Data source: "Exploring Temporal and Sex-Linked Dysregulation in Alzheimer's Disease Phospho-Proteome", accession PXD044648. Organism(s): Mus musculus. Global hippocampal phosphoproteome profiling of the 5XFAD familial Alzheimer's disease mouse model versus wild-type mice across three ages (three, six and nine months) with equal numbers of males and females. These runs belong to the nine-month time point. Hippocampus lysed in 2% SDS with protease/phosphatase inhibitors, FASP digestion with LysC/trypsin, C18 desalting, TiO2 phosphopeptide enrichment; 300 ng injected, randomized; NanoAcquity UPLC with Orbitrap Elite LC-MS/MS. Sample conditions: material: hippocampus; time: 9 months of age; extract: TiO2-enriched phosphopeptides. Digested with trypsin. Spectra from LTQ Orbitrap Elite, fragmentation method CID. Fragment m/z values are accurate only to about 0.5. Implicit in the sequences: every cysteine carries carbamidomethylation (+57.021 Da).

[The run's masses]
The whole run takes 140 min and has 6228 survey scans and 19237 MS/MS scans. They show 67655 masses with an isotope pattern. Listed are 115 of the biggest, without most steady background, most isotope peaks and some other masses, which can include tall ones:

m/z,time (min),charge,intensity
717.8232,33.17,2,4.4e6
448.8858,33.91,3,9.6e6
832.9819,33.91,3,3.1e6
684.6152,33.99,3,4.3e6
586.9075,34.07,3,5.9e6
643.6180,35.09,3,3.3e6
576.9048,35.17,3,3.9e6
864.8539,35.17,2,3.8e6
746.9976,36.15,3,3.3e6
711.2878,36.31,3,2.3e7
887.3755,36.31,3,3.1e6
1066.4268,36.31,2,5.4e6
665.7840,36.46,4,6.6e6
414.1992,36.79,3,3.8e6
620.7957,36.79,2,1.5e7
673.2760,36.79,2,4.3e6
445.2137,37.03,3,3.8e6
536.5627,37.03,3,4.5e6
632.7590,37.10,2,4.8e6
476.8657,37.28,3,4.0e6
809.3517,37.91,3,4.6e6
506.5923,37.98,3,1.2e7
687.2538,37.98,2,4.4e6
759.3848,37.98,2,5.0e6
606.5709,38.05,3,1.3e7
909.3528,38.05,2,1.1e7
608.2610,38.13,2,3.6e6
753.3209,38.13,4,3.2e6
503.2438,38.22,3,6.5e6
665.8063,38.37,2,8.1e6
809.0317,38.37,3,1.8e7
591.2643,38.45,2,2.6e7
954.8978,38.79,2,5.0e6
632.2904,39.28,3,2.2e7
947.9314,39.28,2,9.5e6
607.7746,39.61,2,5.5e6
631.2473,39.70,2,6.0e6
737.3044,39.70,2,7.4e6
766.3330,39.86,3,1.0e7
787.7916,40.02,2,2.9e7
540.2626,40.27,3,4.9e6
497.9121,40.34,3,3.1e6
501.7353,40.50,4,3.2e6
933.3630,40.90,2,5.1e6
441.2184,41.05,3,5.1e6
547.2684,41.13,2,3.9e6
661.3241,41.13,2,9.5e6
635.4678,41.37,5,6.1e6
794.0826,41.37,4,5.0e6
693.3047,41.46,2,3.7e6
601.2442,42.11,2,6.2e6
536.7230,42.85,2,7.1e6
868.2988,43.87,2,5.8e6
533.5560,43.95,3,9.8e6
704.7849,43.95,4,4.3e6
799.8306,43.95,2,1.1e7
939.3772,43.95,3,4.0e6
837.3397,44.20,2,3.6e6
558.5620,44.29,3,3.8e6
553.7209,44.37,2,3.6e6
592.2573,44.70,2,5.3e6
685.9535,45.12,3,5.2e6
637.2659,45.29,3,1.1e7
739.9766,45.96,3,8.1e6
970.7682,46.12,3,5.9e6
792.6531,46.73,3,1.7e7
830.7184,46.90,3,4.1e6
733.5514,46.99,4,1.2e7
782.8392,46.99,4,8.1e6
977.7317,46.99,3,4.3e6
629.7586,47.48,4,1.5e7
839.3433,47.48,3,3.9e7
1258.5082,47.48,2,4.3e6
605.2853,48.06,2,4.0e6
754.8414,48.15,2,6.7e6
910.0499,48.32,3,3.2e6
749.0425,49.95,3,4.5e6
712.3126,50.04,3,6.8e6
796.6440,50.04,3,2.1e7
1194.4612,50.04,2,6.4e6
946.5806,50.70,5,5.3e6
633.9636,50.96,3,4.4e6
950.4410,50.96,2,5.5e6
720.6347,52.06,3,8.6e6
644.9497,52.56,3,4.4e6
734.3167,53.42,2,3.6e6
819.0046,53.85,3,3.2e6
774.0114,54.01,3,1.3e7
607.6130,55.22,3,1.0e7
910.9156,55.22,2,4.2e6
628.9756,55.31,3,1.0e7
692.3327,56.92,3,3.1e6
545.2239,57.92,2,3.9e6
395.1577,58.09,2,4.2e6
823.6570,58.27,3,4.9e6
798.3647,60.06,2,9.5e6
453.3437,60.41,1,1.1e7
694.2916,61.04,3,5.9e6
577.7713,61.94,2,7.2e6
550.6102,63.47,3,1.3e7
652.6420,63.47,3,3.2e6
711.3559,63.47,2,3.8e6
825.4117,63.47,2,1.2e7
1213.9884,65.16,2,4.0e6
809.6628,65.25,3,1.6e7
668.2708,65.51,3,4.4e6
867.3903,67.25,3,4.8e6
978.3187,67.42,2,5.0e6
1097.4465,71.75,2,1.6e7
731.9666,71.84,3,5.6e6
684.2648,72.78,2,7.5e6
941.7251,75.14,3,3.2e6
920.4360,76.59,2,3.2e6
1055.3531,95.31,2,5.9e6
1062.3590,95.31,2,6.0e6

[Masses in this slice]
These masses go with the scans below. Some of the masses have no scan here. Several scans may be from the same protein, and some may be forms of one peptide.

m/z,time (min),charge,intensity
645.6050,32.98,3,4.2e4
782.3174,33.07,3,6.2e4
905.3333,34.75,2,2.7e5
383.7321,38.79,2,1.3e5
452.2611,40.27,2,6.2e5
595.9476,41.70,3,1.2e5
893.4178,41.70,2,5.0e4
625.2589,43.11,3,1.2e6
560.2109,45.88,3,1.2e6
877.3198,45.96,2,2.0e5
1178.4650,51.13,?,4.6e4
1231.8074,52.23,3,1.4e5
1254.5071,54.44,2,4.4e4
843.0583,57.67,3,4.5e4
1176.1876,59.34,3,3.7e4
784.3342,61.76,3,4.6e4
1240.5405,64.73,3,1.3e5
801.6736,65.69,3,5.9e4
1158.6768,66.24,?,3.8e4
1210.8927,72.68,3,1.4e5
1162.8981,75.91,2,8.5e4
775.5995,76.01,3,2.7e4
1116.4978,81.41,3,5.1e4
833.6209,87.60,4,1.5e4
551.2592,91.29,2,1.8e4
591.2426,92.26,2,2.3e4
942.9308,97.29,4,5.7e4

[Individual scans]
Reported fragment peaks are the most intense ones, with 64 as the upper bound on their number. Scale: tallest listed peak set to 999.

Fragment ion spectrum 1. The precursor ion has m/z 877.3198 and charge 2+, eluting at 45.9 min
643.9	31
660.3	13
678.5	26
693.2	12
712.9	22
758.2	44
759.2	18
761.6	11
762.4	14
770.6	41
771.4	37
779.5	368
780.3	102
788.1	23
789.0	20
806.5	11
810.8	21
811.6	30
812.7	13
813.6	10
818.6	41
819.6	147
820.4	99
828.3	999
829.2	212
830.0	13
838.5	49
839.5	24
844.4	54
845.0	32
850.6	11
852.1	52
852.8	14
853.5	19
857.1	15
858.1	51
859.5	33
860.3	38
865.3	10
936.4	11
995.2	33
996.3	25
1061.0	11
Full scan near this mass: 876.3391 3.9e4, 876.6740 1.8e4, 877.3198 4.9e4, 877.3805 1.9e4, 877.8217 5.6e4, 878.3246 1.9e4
Best match: WHQLQNENHVS(+79.97)S(+79.97)D
Est. probability: 90%
Ion assignments:
- prec-H3PO4^2, 828.3

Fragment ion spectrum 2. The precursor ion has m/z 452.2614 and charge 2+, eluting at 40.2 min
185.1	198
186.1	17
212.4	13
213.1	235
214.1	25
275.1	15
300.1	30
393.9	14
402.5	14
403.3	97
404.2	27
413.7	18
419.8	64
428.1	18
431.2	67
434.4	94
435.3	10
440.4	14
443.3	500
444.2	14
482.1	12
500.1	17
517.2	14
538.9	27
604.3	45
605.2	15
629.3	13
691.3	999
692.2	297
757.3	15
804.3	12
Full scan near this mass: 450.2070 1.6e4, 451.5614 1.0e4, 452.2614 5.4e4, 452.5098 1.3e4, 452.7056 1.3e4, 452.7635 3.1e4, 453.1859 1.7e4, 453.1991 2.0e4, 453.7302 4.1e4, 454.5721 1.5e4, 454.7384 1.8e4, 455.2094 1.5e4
Best match: VISSIEQK
Est. probability: 98%
Ion assignments:
- y2 +QK, 275.1
- y5 +SIE, 604.3
- y6 +S, 691.3
- b2 +VI, 213.1
- b3 +S, 300.1
- b6 +SIE, 629.3
- b7 +Q, 757.3
- a2, 185.1
- prec-H2O^2, 443.3
- y5 iso1, 605.2
- y6 iso1, 692.2

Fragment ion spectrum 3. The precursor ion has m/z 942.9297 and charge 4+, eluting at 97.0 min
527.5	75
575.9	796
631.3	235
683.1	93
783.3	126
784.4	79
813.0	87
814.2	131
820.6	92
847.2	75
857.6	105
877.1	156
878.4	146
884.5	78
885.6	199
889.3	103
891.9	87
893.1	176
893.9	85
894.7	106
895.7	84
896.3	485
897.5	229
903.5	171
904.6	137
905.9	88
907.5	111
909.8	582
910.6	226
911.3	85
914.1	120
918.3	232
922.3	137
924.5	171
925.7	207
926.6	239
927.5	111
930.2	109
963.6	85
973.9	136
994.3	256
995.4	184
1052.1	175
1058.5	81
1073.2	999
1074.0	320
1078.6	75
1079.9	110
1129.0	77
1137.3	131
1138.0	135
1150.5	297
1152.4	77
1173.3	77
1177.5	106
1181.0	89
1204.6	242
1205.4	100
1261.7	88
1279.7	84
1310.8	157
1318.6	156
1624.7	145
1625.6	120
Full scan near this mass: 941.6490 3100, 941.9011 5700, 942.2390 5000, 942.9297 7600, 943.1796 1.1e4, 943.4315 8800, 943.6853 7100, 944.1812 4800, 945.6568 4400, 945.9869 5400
Best match: EGS(+79.97)LGDELLPLGYAEPEPQEGASAGAPSPTLELAS(+79.97)R
Est. probability: 40%
Lower-ranked matches: EGS(+79.97)LGDELLPLGYAEPEPQEGASAGAPS(+79.97)PTLELASR (prob. 25%); EGSLGDELLPLGY(+79.97)AEPEPQEGASAGAPS(+79.97)PTLELASR (prob. 10%)
Too few site-determining ions to place the modification firmly.
Ion assignments under the best match:
- y10, 1150.5
- y10^2, 575.9
- y17^2, 847.2
- y21^2, 1073.2
- y22^2 +E, 1138.0
- y23^2 +A, 1173.3
- b9, 994.3
- b11 +PL, 1204.6
- b15, 1624.7
- b9-H3PO4, 896.3
- b18-H3PO4^2, 925.7
- b8-H3PO4 or y16^2, 783.3
- y18^2 or y19-H3PO4^2, 911.3
- b9-H3PO4 iso1, 897.5
- b9 iso1, 995.4
- b11 iso1, 1205.4
- b15 iso1, 1625.6

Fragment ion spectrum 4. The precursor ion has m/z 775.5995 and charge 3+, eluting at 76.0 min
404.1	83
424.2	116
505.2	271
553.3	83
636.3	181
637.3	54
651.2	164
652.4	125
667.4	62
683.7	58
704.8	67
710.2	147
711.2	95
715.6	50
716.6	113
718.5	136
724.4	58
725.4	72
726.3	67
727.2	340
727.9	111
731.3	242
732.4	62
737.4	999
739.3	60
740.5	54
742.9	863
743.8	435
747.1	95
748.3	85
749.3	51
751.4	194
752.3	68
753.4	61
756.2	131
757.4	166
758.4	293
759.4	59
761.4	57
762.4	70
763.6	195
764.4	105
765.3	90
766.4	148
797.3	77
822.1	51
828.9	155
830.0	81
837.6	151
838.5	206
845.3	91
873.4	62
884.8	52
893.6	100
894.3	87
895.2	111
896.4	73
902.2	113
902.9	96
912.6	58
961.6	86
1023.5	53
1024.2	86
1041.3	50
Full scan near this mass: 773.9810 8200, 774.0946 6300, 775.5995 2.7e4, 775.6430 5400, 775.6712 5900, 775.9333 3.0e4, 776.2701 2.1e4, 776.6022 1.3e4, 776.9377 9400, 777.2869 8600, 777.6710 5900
Best match: (-17.03)-QGS(+79.97)WEDEEDYEEEMTDNR
Est. probability: 99%
Ion assignments:
- y3 +DNR, 404.1
- y4 +T, 505.2
- y5 +M, 636.3
- y7 +EE, 894.3
- y8 +E, 1023.5
- b7, 895.2
- b8 +E, 1024.2
- b13^2, 845.3
- b15^2 +MT, 961.6
- b4-H3PO4, 424.2
- b5-H3PO4, 553.3
- b7-H3PO4, 797.3
- b9-H3PO4, 1041.3
- b11-H3PO4^2, 667.4
- b15-H3PO4^2, 912.6
- b5 or y10^2, 651.2
- prec-H3PO4^3, 742.9
- y5 iso1, 637.3
- b7 iso1, 896.4

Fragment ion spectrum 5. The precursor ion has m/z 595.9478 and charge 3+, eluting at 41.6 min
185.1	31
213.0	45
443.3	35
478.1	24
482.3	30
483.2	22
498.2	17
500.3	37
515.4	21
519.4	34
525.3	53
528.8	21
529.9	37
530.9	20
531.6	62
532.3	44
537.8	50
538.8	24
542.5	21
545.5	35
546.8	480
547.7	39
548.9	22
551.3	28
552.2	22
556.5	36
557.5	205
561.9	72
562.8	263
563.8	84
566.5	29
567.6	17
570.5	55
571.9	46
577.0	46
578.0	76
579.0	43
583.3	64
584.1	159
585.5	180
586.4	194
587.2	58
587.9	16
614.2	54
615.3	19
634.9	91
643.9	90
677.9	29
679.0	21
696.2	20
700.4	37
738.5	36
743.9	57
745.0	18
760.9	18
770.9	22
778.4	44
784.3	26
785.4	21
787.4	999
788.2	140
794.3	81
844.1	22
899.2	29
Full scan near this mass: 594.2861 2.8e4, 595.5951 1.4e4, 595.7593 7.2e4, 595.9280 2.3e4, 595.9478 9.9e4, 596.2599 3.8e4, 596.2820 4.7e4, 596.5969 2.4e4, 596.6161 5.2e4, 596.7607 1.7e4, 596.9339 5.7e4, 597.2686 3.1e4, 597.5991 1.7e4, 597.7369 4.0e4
Best match: VISSIEQKTS(+79.97)ADGNEK
Est. probability: 65%
Lower-ranked matches: VISSIEQKT(+79.97)SADGNEK (prob. 35%)
Too few site-determining ions to place the modification firmly.
Ion assignments under the best match:
- y9^2, 515.4
- y11^2 +EQ, 643.9
- y12^2 +I, 700.4
- y13^2 +S, 743.9
- y14^2 +S, 787.4
- y15^2 +I, 844.1
- b5, 500.3
- y11-H2O^2, 634.9
- y14-H3PO4^2, 738.5
- b5-H2O, 482.3

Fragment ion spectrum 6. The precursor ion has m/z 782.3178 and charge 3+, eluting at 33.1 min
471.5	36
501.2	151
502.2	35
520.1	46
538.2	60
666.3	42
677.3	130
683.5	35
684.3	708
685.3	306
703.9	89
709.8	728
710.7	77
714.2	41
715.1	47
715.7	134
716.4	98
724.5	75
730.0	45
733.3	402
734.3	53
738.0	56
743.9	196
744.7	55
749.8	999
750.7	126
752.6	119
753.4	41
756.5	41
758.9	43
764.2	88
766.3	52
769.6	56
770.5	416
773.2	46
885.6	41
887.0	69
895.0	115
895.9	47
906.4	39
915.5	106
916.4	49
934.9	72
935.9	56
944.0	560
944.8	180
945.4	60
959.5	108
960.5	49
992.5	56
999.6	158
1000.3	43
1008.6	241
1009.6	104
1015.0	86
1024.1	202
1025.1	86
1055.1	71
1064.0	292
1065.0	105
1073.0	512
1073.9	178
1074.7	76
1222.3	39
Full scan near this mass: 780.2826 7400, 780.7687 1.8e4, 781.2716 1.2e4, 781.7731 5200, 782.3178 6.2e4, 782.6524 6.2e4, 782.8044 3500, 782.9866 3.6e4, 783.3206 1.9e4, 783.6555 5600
Best match: AEEEGGSEEEGSDRS(+79.97)PQESKK
Est. probability: 95%
Ion assignments:
- y6, 716.4
- y12^2, 714.2
- y15^2 +SEE, 887.0
- y16^2 +G, 915.5
- y17^2 +G, 944.0
- y18^2 +E, 1008.6
- y19^2 +E, 1073.0
- y19^3, 715.7
- b18^2, 992.5
- y8-H3PO4^2, 471.5
- y13-H3PO4^2, 730.0
- y17-H3PO4^2, 895.0
- y18-H3PO4^2, 959.5
- y18-H2O^2, 999.6
- y19-H3PO4^2, 1024.1
- y19-H2O^2, 1064.0
- b15-H3PO4^2, 766.3
- prec-H3PO4^3, 749.8

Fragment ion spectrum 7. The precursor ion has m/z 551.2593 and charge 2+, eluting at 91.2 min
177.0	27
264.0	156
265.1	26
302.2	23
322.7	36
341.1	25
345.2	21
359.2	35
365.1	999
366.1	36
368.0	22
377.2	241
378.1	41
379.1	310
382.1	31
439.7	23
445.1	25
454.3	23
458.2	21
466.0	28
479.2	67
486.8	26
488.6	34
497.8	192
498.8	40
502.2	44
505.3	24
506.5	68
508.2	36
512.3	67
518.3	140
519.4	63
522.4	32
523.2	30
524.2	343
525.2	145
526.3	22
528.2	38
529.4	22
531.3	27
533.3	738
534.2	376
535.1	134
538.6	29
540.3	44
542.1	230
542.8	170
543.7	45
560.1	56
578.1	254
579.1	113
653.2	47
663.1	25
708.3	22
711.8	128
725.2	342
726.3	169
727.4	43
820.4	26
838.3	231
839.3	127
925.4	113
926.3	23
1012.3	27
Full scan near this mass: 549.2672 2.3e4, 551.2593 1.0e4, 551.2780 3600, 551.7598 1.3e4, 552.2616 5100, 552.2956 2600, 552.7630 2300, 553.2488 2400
Best match: ETAFEFLSSA
Est. probability: 99%
Ion assignments:
- y2 +SA, 177.0
- y3 +S, 264.0
- y4 +L, 377.2
- y5 +F, 524.2
- y6 +E, 653.2
- b3 +ETA, 302.2
- b5 +FE, 578.1
- b6 +F, 725.2
- b7 +L, 838.3
- b8 +S, 925.4
- b9 +S, 1012.3
- y4-H2O, 359.2
- b5-H2O, 560.1
- b7-H2O, 820.4
- prec-H2O^2, 542.1
- y4 iso1, 378.1
- y5 iso1, 525.2
- b5 iso1, 579.1
- b6 iso1, 726.3
- b7 iso1, 839.3
- b8 iso1, 926.3

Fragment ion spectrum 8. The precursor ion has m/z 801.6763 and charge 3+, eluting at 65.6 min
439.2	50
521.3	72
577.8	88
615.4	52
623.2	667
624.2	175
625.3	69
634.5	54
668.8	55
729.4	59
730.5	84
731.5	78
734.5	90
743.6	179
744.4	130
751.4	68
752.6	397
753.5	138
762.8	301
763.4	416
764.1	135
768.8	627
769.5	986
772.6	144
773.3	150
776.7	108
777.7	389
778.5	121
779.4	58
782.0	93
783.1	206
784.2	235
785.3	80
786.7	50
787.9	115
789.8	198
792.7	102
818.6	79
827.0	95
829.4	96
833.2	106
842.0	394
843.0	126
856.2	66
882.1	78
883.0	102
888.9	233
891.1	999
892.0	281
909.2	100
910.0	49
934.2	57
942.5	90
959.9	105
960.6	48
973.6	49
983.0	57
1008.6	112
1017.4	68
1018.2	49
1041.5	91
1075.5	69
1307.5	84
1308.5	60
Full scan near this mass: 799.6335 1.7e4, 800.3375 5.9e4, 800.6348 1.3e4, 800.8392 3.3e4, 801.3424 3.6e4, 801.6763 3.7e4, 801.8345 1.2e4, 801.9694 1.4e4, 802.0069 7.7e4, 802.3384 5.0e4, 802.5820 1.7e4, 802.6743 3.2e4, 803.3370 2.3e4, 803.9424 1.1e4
Best match: RPPS(+79.97)PDVIVLS(+79.97)DSEQPSS(+79.97)PR
Est. probability: 50%
Lower-ranked matches: RPPS(+79.97)PDVIVLSDS(+79.97)EQPSS(+79.97)PR (prob. 40%)
Too few site-determining ions to place the modification firmly.
Ion assignments under the best match:
- y3 +S(+79.97)PR, 439.2
- y5 +PS, 623.2
- y6 +Q, 751.4
- y13^2, 787.9
- b5, 615.4
- b7 +DV, 829.4
- b8 +I, 942.5
- b9 +V, 1041.5
- b9^2, 521.3
- b10^2 +L, 577.8
- b13^2 +S(+79.97)DS, 762.8
- b14^2 +E, 827.0
- b15^2 +Q, 891.1
- b17^2 +PS, 983.0
- b14-H3PO4^2, 777.7
- b15-H3PO4^2, 842.0
- b17-H3PO4^2, 934.2
- b18-H3PO4^2, 1017.4
- prec-H3PO4^3, 769.5
- y5 iso1, 624.2

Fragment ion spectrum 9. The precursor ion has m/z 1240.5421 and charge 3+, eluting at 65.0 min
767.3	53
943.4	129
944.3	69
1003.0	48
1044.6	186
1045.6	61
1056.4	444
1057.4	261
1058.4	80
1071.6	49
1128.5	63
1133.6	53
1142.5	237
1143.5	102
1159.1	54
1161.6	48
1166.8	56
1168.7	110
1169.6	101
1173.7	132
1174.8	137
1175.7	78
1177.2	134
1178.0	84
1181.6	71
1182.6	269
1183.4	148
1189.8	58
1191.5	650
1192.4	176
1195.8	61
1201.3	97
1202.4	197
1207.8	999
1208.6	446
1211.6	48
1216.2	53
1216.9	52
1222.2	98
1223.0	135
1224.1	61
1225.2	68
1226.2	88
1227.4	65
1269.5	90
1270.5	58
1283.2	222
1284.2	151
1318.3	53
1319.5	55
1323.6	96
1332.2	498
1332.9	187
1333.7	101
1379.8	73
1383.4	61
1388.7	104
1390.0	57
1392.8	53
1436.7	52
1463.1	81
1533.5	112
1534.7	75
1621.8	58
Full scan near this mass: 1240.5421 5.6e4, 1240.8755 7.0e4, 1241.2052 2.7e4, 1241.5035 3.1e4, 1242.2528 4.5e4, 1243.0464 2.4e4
Best match: LHESEEAFIPDDSSQYRT(+79.97)PS(+79.97)PGEQQQVQEVK as its M+1 isotope
Est. probability: 55%
Lower-ranked matches: LHESEEAFIPDDS(+79.97)SQYRTPS(+79.97)PGEQQQVQEVK as its M+1 isotope (prob. 15%); LHESEEAFIPDDSS(+79.97)QYRTPS(+79.97)PGEQQQVQEVK as its M+1 isotope (prob. 10%)
Too few site-determining ions to place the modification firmly.
Ion assignments under the best match:
- y11, 1269.5
- y12 +S(+79.97), 1436.7
- y13 +P, 1533.5
- y13^2, 767.3
- y19^2, 1168.7
- y20^2 +D, 1226.2
- y22^2 +PD, 1332.2
- y23^2 +I, 1388.7
- b8, 943.4
- b9 +I, 1056.4
- b12 +PDD, 1383.4
- b17^2, 1003.0
- b30^3, 1191.5
- b18-H3PO4^2, 1044.6
- b21-H3PO4^2, 1225.2
- b23-H3PO4^2, 1318.3
- y22-H3PO4^2 or y21^2, 1283.2
- prec-H3PO4^3, 1207.8
- b8 iso1, 944.3
- b9 iso1, 1057.4
- y11 iso1, 1270.5
- y13 iso1, 1534.7

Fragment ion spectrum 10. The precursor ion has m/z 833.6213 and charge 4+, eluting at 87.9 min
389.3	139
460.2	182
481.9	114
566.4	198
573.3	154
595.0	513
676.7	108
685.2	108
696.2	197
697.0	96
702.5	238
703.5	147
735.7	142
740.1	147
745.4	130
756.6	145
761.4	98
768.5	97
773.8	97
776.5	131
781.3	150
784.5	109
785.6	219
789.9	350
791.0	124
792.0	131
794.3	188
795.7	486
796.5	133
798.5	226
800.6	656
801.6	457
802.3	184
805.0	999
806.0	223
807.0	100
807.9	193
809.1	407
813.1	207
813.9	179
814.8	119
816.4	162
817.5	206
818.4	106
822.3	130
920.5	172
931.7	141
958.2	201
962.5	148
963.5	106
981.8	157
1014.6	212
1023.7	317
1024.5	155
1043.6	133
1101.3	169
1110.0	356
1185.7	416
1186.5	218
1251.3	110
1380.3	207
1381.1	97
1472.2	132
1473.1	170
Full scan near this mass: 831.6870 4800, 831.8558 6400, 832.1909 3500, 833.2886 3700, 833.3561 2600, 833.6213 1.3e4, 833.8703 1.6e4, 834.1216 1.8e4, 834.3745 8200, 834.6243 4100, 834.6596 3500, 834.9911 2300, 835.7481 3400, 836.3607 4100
Best match: KLES(+79.97)PPPSTNPFLEDETT(+79.97)PEMEELALEK
Est. probability: 65%
Lower-ranked matches: KLESPPPS(+79.97)TNPFLEDETT(+79.97)PEMEELALEK (prob. 15%); KLESPPPST(+79.97)NPFLEDETT(+79.97)PEMEELALEK (prob. 5%)
Too few site-determining ions to place the modification firmly.
Ion assignments under the best match:
- y3 +LEK, 389.3
- y4 +A, 460.2
- y5 +L, 573.3
- y6 +E, 702.5
- y8 +ME, 962.5
- y8^2, 481.9
- y10^2 +PE, 595.0
- y18^2, 1101.3
- b16^2, 931.7
- b20^2, 1185.7
- b21^2 +M, 1251.3
- b23^2 +EE, 1380.3
- b13-H3PO4^2, 696.2
- b18-H3PO4^2, 1023.7
- y13^2 or b14-H2O^2, 800.6
- b25^2 or y25-H2O^2, 1472.2
- prec-H3PO4^4, 809.1
- y8 iso1, 963.5

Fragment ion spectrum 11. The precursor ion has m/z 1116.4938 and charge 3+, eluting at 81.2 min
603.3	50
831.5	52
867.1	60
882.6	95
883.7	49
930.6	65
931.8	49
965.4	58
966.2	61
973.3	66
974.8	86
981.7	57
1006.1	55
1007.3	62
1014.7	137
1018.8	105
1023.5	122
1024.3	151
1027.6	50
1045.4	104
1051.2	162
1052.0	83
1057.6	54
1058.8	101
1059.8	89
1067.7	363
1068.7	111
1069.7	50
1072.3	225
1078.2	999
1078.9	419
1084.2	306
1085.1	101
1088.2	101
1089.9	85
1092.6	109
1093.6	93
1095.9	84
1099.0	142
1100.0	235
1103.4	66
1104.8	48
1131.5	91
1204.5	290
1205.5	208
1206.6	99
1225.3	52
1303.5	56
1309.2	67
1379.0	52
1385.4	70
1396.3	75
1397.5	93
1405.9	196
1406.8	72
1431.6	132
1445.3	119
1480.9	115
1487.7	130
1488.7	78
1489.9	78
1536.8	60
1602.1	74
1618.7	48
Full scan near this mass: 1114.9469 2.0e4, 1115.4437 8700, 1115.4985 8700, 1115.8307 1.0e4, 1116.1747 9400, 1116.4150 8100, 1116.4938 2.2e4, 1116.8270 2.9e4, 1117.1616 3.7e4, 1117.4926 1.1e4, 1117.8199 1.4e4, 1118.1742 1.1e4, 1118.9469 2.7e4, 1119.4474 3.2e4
Best match: KLES(+79.97)PPPSTNPFLEDETT(+79.97)PEM(+15.99)EELALEK
Est. probability: 55%
Lower-ranked matches: KLESPPPS(+79.97)TNPFLEDETT(+79.97)PEM(+15.99)EELALEK (prob. 15%); KLES(+79.97)PPPSTNPFLEDET(+79.97)TPEM(+15.99)EELALEK (prob. 10%); KLESPPPST(+79.97)NPFLEDETT(+79.97)PEM(+15.99)EELALEK (prob. 5%)
Too few site-determining ions to place the modification firmly.
Ion assignments under the best match:
- y7, 831.5
- y10 +PEM(+15.99), 1204.5
- y11 +T(+79.97), 1385.4
- y15^2, 930.6
- y24^2, 1405.9
- b10, 1131.5
- b15^2, 867.1
- b26^2, 1536.8
- y18-H2O^2, 1100.0
- b16-H3PO4^2, 882.6
- b18-H3PO4^2, 1023.5
- b25-H3PO4^2, 1431.6
- b26-H3PO4^2, 1487.7
- b19-H3PO4^2 or b18^2, 1072.3
- prec-H3PO4^3, 1084.2
- y10 iso1, 1205.5

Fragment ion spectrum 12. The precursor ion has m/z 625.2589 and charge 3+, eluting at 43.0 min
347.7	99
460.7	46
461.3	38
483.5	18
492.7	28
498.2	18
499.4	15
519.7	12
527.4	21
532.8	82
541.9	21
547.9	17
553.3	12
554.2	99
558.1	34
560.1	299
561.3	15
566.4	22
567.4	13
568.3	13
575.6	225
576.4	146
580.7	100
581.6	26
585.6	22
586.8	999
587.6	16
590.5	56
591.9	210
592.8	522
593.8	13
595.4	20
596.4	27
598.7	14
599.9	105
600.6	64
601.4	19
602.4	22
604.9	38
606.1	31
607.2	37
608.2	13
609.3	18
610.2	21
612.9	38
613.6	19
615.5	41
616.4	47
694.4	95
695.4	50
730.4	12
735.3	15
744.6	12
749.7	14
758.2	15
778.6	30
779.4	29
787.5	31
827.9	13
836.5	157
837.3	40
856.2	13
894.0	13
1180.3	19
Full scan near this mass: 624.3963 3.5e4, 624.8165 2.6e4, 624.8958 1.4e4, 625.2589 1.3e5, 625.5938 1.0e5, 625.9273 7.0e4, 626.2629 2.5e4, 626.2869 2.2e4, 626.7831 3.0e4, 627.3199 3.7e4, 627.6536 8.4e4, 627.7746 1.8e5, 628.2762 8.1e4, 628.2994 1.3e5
Best match: SDDS(+79.97)KSSS(+79.97)PEPVTHLK
Est. probability: 25%
Lower-ranked matches: SDDS(+79.97)KSS(+79.97)SPEPVTHLK (prob. 15%); SDDSKS(+79.97)SS(+79.97)PEPVTHLK (prob. 15%); SDDS(+79.97)KS(+79.97)SSPEPVTHLK (prob. 15%)
Too few site-determining ions to place the modification firmly.
Ion assignments under the best match:
- y6, 694.4
- y6^2, 347.7
- y14^2, 836.5
- y14^3, 558.1
- b6-H3PO4, 602.4
- b10-H3PO4^2, 541.9
- prec-H3PO4^3, 592.8

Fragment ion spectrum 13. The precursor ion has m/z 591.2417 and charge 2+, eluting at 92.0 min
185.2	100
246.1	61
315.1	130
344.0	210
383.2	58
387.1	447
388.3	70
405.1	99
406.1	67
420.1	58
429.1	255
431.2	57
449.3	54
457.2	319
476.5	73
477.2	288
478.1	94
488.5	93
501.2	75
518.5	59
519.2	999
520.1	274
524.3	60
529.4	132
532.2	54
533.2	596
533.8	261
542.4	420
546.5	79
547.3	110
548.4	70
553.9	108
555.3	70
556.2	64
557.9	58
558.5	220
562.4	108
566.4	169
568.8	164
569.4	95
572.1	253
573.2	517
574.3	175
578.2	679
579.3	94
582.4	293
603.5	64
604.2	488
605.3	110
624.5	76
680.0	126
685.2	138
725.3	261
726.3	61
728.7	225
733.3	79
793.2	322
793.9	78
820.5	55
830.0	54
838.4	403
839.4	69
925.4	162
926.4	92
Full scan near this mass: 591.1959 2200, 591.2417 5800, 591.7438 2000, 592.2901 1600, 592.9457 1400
Compared with scan 7, this peptide measures about 79.96 Da heavier. Shared peaks include that scan's b5, b6, b7 and b8. Shifted by that mass: scan 7's y3 to 344.0, y4 to 457.2, y5 to 604.2, y6 to 733.3.
Best match: ETAFEFLSS(+79.97)A
Est. probability: 90%
Lower-ranked matches: ETAFEFLS(+79.97)SA (prob. 10%)
Too few site-determining ions to place the modification firmly.
Ion assignments under the best match:
- y3 +SS(+79.97)A, 344.0
- y4 +L, 457.2
- y5 +F, 604.2
- y6 +E, 733.3
- b4, 449.3
- b5 +E, 578.2
- b6 +F, 725.3
- b7 +L, 838.4
- b8 +S, 925.4
- y3-H3PO4, 246.1
- b4-H2O, 431.2
- b7-H2O, 820.5
- prec-H3PO4^2, 542.4
- prec-H2O^2, 582.4
- b5 iso1, 579.3
- y5 iso1, 605.3
- b6 iso1, 726.3
- b7 iso1, 839.4
- b8 iso1, 926.4

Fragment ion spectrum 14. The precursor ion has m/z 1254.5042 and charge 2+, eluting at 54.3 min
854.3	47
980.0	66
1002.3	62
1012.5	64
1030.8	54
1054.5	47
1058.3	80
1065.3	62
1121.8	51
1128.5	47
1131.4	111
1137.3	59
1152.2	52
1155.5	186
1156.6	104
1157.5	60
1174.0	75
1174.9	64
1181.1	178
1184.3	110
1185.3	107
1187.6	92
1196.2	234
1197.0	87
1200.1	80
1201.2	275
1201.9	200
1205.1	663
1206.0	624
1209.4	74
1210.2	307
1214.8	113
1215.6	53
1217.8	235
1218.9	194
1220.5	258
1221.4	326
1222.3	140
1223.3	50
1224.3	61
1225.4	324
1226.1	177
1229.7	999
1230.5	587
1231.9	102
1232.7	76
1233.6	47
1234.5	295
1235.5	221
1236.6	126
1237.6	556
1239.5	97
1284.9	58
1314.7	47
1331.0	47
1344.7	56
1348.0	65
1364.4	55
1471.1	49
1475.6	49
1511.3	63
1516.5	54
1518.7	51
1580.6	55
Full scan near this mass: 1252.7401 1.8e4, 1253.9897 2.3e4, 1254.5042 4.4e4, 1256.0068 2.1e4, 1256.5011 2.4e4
Best match: none found

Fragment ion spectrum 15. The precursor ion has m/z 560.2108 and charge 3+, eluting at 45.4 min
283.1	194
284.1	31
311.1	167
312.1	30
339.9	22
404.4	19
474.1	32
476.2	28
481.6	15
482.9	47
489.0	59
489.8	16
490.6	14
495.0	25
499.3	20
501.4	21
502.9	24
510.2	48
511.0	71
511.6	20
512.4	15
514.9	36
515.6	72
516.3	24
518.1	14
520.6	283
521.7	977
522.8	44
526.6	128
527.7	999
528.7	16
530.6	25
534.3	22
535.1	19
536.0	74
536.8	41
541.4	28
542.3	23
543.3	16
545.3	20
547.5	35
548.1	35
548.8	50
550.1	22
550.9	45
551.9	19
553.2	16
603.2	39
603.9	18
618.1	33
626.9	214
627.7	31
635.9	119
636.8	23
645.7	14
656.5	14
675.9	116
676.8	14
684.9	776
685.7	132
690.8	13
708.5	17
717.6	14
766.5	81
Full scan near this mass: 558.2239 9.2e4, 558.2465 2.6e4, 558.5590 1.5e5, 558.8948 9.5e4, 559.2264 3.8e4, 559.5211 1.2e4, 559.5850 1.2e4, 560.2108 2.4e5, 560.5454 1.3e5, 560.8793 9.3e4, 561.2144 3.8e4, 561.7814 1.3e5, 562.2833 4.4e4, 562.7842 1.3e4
Best match: FYYSS(+79.97)GSSS(+79.97)PTHAK
Est. probability: 35%
Lower-ranked matches: FYYS(+79.97)SGSSS(+79.97)PTHAK (prob. 25%); FYYSSGS(+79.97)SS(+79.97)PTHAK (prob. 10%); FYYSS(+79.97)GSS(+79.97)SPTHAK (prob. 5%)
Too few site-determining ions to place the modification firmly.
Ion assignments under the best match:
- y9^2, 476.2
- y12^2 +YSS(+79.97), 684.9
- y13^2 +Y, 766.5
- b2 +FY, 311.1
- b3 +Y, 474.1
- y12-H3PO4^2, 635.9
- y12-H2O^2, 675.9
- a2, 283.1
- prec-H3PO4^3, 527.7

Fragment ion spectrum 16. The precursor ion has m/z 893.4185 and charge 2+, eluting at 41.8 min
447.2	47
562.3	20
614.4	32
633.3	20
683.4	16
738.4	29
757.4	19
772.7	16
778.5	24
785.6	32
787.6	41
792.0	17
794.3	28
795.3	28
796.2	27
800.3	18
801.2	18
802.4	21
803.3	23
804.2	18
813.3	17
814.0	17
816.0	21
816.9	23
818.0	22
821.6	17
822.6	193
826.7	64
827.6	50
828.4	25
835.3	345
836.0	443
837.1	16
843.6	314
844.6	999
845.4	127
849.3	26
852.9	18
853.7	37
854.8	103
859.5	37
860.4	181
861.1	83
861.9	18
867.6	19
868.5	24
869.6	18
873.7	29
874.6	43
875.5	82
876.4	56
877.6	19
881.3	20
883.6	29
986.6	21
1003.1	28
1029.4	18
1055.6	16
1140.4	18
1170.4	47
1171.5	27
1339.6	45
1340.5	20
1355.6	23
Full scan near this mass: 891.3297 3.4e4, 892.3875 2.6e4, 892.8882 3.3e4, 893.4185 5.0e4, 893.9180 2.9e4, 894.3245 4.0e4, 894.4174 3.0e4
Best match: VISSIEQKTS(+79.97)ADGNEK
Est. probability: 95%
Ion assignments:
- y4, 447.2
- y14^2, 787.6
- y15^2 +I, 843.6
- b9, 986.6
- b12 +S(+79.97)AD, 1339.6
- y8-H3PO4, 803.3
- y14-H3PO4^2, 738.4
- b8-NH3, 868.5
- b10-H3PO4, 1055.6
- prec-H3PO4^2, 844.6
- b12 iso1, 1340.5

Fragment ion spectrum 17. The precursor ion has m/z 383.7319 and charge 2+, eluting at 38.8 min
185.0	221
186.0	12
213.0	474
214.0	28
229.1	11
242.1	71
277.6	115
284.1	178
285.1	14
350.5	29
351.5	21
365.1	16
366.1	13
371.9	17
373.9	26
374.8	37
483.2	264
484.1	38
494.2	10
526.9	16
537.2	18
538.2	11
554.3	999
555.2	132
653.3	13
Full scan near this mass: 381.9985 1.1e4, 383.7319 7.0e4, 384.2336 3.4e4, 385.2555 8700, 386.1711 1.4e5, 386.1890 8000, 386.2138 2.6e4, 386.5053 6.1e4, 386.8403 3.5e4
Best match: IVAPPGGR
Est. probability: 70%
Ion assignments:
- y5, 483.2
- y5^2, 242.1
- y6 +A, 554.3
- y6^2, 277.6
- b2 +IV, 213.0
- b3 +A, 284.1
- a2, 185.0
- prec-H2O^2, 374.8
- y5 iso1, 484.1
- y6 iso1, 555.2

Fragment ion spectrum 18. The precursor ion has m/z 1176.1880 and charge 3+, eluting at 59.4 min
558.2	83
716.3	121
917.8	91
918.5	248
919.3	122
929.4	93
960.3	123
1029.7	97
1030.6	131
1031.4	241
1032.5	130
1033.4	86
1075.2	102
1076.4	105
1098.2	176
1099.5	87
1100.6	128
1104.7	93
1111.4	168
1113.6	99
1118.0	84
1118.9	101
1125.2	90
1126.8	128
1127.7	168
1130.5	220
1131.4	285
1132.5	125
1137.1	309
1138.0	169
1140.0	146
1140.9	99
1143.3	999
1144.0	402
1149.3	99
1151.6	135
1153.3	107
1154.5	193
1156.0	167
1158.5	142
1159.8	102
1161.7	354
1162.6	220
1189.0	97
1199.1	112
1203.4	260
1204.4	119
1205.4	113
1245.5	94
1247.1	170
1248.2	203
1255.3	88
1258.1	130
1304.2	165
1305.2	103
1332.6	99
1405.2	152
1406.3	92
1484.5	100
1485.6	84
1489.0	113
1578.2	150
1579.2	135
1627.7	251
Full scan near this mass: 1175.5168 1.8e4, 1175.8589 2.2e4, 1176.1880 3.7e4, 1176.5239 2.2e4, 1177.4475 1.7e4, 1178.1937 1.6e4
Best match: REESPM(+15.99)DVDQPS(+79.97)PSAQDTQSIVISDGTPQGEK as its M+2 isotope
Est. probability: 65%
Lower-ranked matches: REESPM(+15.99)DVDQPSPS(+79.97)AQDTQSIVISDGTPQGEK as its M+2 isotope (prob. 10%); REESPM(+15.99)DVDQPSPSAQDT(+79.97)QSIVISDGTPQGEK as its M+2 isotope (prob. 5%); REESPM(+15.99)DVDQPSPSAQDTQS(+79.97)IVISDGTPQGEK as its M+2 isotope (prob. 5%)
Too few site-determining ions to place the modification firmly.
Ion assignments under the best match:
- y5, 558.2
- y7 +GT, 716.3
- y9 +SD, 918.5
- y10 +I, 1031.4
- y11 +V, 1130.5
- y20^2, 1029.7
- y22^2 +PS(+79.97), 1161.7
- y25^2 +VDQ, 1332.6
- b8, 960.3
- b9 +D, 1075.2
- b10 +Q, 1203.4
- b19^2, 1098.2
- b23^2, 1304.2
- b25^2 +SD, 1405.2
- b27^2 +GT, 1484.5
- b21-H2O^2, 1189.0
- b23-H3PO4^2, 1255.3
- prec-H3PO4^3, 1143.3
- y9 iso1, 919.3
- y10 iso1, 1032.5
- b10 iso1, 1204.4

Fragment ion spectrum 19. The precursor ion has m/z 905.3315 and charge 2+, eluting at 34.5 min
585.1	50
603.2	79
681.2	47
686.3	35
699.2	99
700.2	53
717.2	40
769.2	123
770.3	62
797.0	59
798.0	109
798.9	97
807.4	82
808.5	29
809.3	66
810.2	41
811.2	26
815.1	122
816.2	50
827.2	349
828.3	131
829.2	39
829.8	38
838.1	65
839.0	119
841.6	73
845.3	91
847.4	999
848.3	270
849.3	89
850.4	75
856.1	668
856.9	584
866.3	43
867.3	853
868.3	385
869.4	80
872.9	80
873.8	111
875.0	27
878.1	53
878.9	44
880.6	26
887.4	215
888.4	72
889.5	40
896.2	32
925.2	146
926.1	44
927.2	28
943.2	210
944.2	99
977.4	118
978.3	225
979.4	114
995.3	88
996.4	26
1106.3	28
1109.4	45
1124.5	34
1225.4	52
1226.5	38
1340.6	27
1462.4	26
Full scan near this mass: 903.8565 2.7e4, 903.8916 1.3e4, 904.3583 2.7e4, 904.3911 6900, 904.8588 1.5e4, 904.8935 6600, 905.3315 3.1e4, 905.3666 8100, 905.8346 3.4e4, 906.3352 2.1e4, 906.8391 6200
Best match: SQS(+79.97)SDTEQPS(+79.97)PTSGGGK
Est. probability: 60%
Lower-ranked matches: S(+79.97)QSSDTEQPS(+79.97)PTSGGGK (prob. 15%); SQSS(+79.97)DTEQPS(+79.97)PTSGGGK (prob. 15%)
Too few site-determining ions to place the modification firmly.
Ion assignments under the best match:
- y7, 603.2
- y9 +PS(+79.97), 867.3
- y10 +Q, 995.3
- y11 +E, 1124.5
- y12 +T, 1225.4
- y13 +D, 1340.6
- b6, 686.3
- b7 +E, 815.1
- b8 +Q, 943.2
- y9-H3PO4, 769.2
- y10-H2O, 977.4
- y10-NH3, 978.3
- y11-H2O, 1106.3
- b7-H3PO4, 717.2
- b7-H2O, 797.0
- b8-H3PO4, 845.3
- b8-H2O, 925.2
- b10-H3PO4, 1109.4
- b7-NH3 or y15^2, 798.0
- prec-H3PO4^2, 856.1
- b7 iso1, 816.2
- y9 iso1, 868.3
- b8 iso1, 944.2
- y10-NH3 iso1, 979.4
- y10 iso1, 996.4
- y12 iso1, 1226.5

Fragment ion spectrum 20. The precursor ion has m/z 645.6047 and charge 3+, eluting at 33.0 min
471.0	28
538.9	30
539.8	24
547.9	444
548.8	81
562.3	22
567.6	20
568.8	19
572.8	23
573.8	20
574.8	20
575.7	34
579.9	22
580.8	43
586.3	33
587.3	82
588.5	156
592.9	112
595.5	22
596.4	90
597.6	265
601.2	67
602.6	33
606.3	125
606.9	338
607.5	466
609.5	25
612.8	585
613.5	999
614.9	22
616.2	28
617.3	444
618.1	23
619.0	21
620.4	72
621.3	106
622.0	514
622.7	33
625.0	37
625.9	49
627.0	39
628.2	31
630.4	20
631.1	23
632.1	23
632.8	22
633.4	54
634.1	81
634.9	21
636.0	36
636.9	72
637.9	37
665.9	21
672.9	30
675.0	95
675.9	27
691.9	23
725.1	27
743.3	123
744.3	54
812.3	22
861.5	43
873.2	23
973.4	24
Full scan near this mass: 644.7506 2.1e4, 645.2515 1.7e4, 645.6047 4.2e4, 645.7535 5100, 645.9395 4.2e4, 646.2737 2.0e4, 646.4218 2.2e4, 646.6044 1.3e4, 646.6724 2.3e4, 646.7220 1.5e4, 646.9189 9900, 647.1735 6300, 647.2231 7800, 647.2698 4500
Best match: GREEDSS(+79.97)PGPQSQSHRT
Est. probability: 80%
Lower-ranked matches: GREEDS(+79.97)SPGPQSQSHRT (prob. 10%)
Too few site-determining ions to place the modification firmly.
Ion assignments under the best match:
- y5, 628.2
- y10^2, 547.9
- y12^2 +SS(+79.97), 675.0
- b5, 587.3
- b16^3, 606.3
- b7-H3PO4, 743.3
- prec-H3PO4^3, 612.8
- b7-H3PO4 iso1, 744.3

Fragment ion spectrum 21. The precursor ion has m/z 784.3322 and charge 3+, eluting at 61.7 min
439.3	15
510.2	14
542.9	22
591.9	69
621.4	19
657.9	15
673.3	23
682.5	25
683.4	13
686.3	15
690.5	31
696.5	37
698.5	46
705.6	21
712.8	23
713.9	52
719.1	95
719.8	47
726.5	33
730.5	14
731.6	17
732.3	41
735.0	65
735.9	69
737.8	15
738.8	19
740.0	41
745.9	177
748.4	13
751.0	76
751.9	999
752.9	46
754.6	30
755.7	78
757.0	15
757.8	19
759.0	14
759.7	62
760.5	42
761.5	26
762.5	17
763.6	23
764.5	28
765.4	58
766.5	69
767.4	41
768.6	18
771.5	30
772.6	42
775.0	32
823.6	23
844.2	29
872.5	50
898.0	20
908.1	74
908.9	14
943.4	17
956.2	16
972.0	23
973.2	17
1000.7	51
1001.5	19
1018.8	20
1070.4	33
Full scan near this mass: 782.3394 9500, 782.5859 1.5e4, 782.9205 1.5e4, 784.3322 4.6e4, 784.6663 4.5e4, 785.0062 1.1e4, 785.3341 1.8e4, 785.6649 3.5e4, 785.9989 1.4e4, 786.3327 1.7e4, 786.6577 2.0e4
Best match: S(+79.97)PSGGAAGPLLT(+79.97)PSQSLDGS(+79.97)RR
Est. probability: 35%
Lower-ranked matches: S(+79.97)PSGGAAGPLLT(+79.97)PS(+79.97)QSLDGSRR (prob. 25%); S(+79.97)PSGGAAGPLLT(+79.97)PSQS(+79.97)LDGSRR (prob. 20%)
Too few site-determining ions to place the modification firmly.
Ion assignments under the best match:
- y11^2, 682.5
- y15^2, 872.5
- y16^2 +A, 908.1
- y18^2 +GA, 972.0
- y19^2 +G, 1000.7
- y6-H2O, 765.4
- y15-H3PO4^2, 823.6
- b16-H3PO4^2, 735.9
- prec-H3PO4^3, 751.9

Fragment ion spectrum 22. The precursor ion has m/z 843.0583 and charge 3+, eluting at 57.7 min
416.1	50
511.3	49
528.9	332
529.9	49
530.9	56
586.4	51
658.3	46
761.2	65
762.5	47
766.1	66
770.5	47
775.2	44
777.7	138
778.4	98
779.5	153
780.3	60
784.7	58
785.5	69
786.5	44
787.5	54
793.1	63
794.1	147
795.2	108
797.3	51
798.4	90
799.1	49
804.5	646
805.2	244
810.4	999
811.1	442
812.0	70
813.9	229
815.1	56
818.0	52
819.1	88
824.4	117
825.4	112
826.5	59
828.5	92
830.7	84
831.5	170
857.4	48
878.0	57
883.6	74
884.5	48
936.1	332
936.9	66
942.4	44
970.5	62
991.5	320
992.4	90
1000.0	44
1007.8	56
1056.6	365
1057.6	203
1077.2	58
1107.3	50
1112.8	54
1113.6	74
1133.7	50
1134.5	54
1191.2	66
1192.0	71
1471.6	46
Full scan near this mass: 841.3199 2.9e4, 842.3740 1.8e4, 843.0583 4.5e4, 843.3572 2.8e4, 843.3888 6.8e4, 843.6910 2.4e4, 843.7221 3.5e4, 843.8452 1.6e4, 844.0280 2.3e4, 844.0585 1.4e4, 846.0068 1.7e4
Best match: SGSALLQSQSS(+79.97)TEDPKDEPTELK
Est. probability: 45%
Lower-ranked matches: SGSALLQSQS(+79.97)STEDPKDEPTELK (prob. 25%); SGSALLQSQSST(+79.97)EDPKDEPTELK (prob. 20%)
Too few site-determining ions to place the modification firmly.
Ion assignments under the best match:
- y7, 831.5
- y9^2 +PK, 528.9
- y10^2 +D, 586.4
- y14^2, 828.5
- y16^2 +SQ, 936.1
- y17^2 +Q, 1000.0
- y21^2, 1192.0
- b14, 1471.6
- b21^2, 1134.5
- b22^2 +L, 1191.2
- y14-H3PO4^2, 779.5
- y18-H3PO4^2, 1007.8
- b6-H2O, 511.3
- b17-H3PO4^2, 857.4
- b19-H3PO4^2, 970.5
- y9 or y18^2, 1056.6
- prec-H3PO4^3, 810.4

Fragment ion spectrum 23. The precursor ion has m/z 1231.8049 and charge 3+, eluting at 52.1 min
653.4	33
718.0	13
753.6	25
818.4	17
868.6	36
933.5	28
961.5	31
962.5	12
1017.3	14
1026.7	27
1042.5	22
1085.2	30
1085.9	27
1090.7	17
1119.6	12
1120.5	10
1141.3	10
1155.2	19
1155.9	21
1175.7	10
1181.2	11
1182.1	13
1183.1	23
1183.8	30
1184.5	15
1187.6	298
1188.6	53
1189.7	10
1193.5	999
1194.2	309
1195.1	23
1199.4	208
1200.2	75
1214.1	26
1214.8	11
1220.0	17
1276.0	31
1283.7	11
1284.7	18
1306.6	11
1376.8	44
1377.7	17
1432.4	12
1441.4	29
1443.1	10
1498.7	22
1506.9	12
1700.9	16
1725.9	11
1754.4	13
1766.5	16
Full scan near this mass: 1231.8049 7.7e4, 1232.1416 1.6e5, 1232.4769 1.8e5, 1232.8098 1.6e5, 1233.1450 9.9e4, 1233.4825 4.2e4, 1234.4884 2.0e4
Best match: EGS(+79.97)SEKDEGEQEEEEGETEAEGEGEEAEAKEEK
Est. probability: 45%
Lower-ranked matches: EGSS(+79.97)EKDEGEQEEEEGETEAEGEGEEAEAKEEK (prob. 45%)
Too few site-determining ions to place the modification firmly.
Ion assignments under the best match:
- y8, 933.5
- y12^2, 653.4
- y14^2 +AE, 753.6
- y16^2 +TE, 868.6
- y18^2 +GE, 961.5
- y25^2, 1376.8
- y26^2 +E, 1441.4
- y27^2 +D, 1498.7
- y29^3 +EK, 1085.2
- b19-H2O^2, 1085.9
- prec-H3PO4^3, 1199.4

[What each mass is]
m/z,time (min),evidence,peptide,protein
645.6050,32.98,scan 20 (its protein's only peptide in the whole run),GREEDSS(+79.97)PGPQSQSHRT (site uncertain),Zrsr2-ps1 (rests on one peptide)
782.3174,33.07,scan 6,AEEEGGSEEEGSDRS(+79.97)PQESKK,Nefm
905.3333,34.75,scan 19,SQS(+79.97)SDTEQPS(+79.97)PTSGGGK (site uncertain),Eif4b
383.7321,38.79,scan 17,IVAPPGGR (uncertain),"Dpysl2 (or a close relative), if the peptide is right"
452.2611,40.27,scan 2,VISSIEQK,Ywhag (or a close relative)
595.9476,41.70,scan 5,VISSIEQKTS(+79.97)ADGNEK (site uncertain),Ywhag
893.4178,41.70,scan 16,VISSIEQKTS(+79.97)ADGNEK,Ywhag
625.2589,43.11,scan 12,SDDS(+79.97)KSSS(+79.97)PEPVTHLK (only a guess),"Arhgap1, if the peptide is right"
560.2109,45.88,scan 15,FYYSS(+79.97)GSSS(+79.97)PTHAK (only a guess),"Cldn11, if the peptide is right"
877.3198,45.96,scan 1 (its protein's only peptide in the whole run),WHQLQNENHVS(+79.97)S(+79.97)D,Rph3a (rests on one peptide)
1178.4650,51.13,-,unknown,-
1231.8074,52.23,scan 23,EGS(+79.97)SEKDEGEQEEEEGETEAEGEGEEAEAKEEK (site uncertain),Nefm
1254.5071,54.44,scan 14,unknown,-
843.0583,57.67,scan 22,SGSALLQSQSS(+79.97)TEDPKDEPTELK (site uncertain),Rnf20
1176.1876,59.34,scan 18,REESPM(+15.99)DVDQPS(+79.97)PSAQDTQSIVISDGTPQGEK as its M+2 isotope (site uncertain),Huwe1
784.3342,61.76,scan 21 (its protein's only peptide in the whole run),S(+79.97)PSGGAAGPLLT(+79.97)PSQSLDGS(+79.97)RR (site uncertain),Kctd12 (rests on one peptide)
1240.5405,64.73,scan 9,LHESEEAFIPDDSSQYRT(+79.97)PS(+79.97)PGEQQQVQEVK as its M+1 isotope (uncertain),"Small membrane A-kinase anchor protein (Q9CPS8), if the peptide is right"
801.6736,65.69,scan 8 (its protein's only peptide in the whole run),RPPS(+79.97)PDVIVLS(+79.97)DSEQPSS(+79.97)PR (site uncertain),Gatad2a (rests on one peptide)
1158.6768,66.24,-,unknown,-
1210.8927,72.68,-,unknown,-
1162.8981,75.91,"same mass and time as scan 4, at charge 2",(-17.03)-QGS(+79.97)WEDEEDYEEEMTDNR,Cacnb1
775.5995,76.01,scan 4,(-17.03)-QGS(+79.97)WEDEEDYEEEMTDNR,Cacnb1
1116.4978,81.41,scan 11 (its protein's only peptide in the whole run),KLES(+79.97)PPPSTNPFLEDETT(+79.97)PEM(+15.99)EELALEK (site uncertain),Vps53 (rests on one peptide)
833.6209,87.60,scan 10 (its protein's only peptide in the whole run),KLES(+79.97)PPPSTNPFLEDETT(+79.97)PEMEELALEK (site uncertain),Vps53 (rests on one peptide)
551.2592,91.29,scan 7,ETAFEFLSSA,Mdh1
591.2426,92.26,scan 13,ETAFEFLSS(+79.97)A (site uncertain),Mdh1
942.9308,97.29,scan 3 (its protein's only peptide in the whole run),EGS(+79.97)LGDELLPLGYAEPEPQEGASAGAPSPTLELAS(+79.97)R (only a guess),"Kctd12, if the peptide is right (rests on one peptide)"

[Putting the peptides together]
- Scans 2, 5 and 16: 2 peptides of 14-3-3 protein gamma (Ywhag, P61982). These scans cover residues 62-77 of its 247 residues. 1 of the peptides could also come from a close relative.
- Scans 6 and 23: 2 peptides of Neurofilament medium polypeptide (Nefm, P08553). These scans cover residues 548-580 and 709-729 of its 848 residues.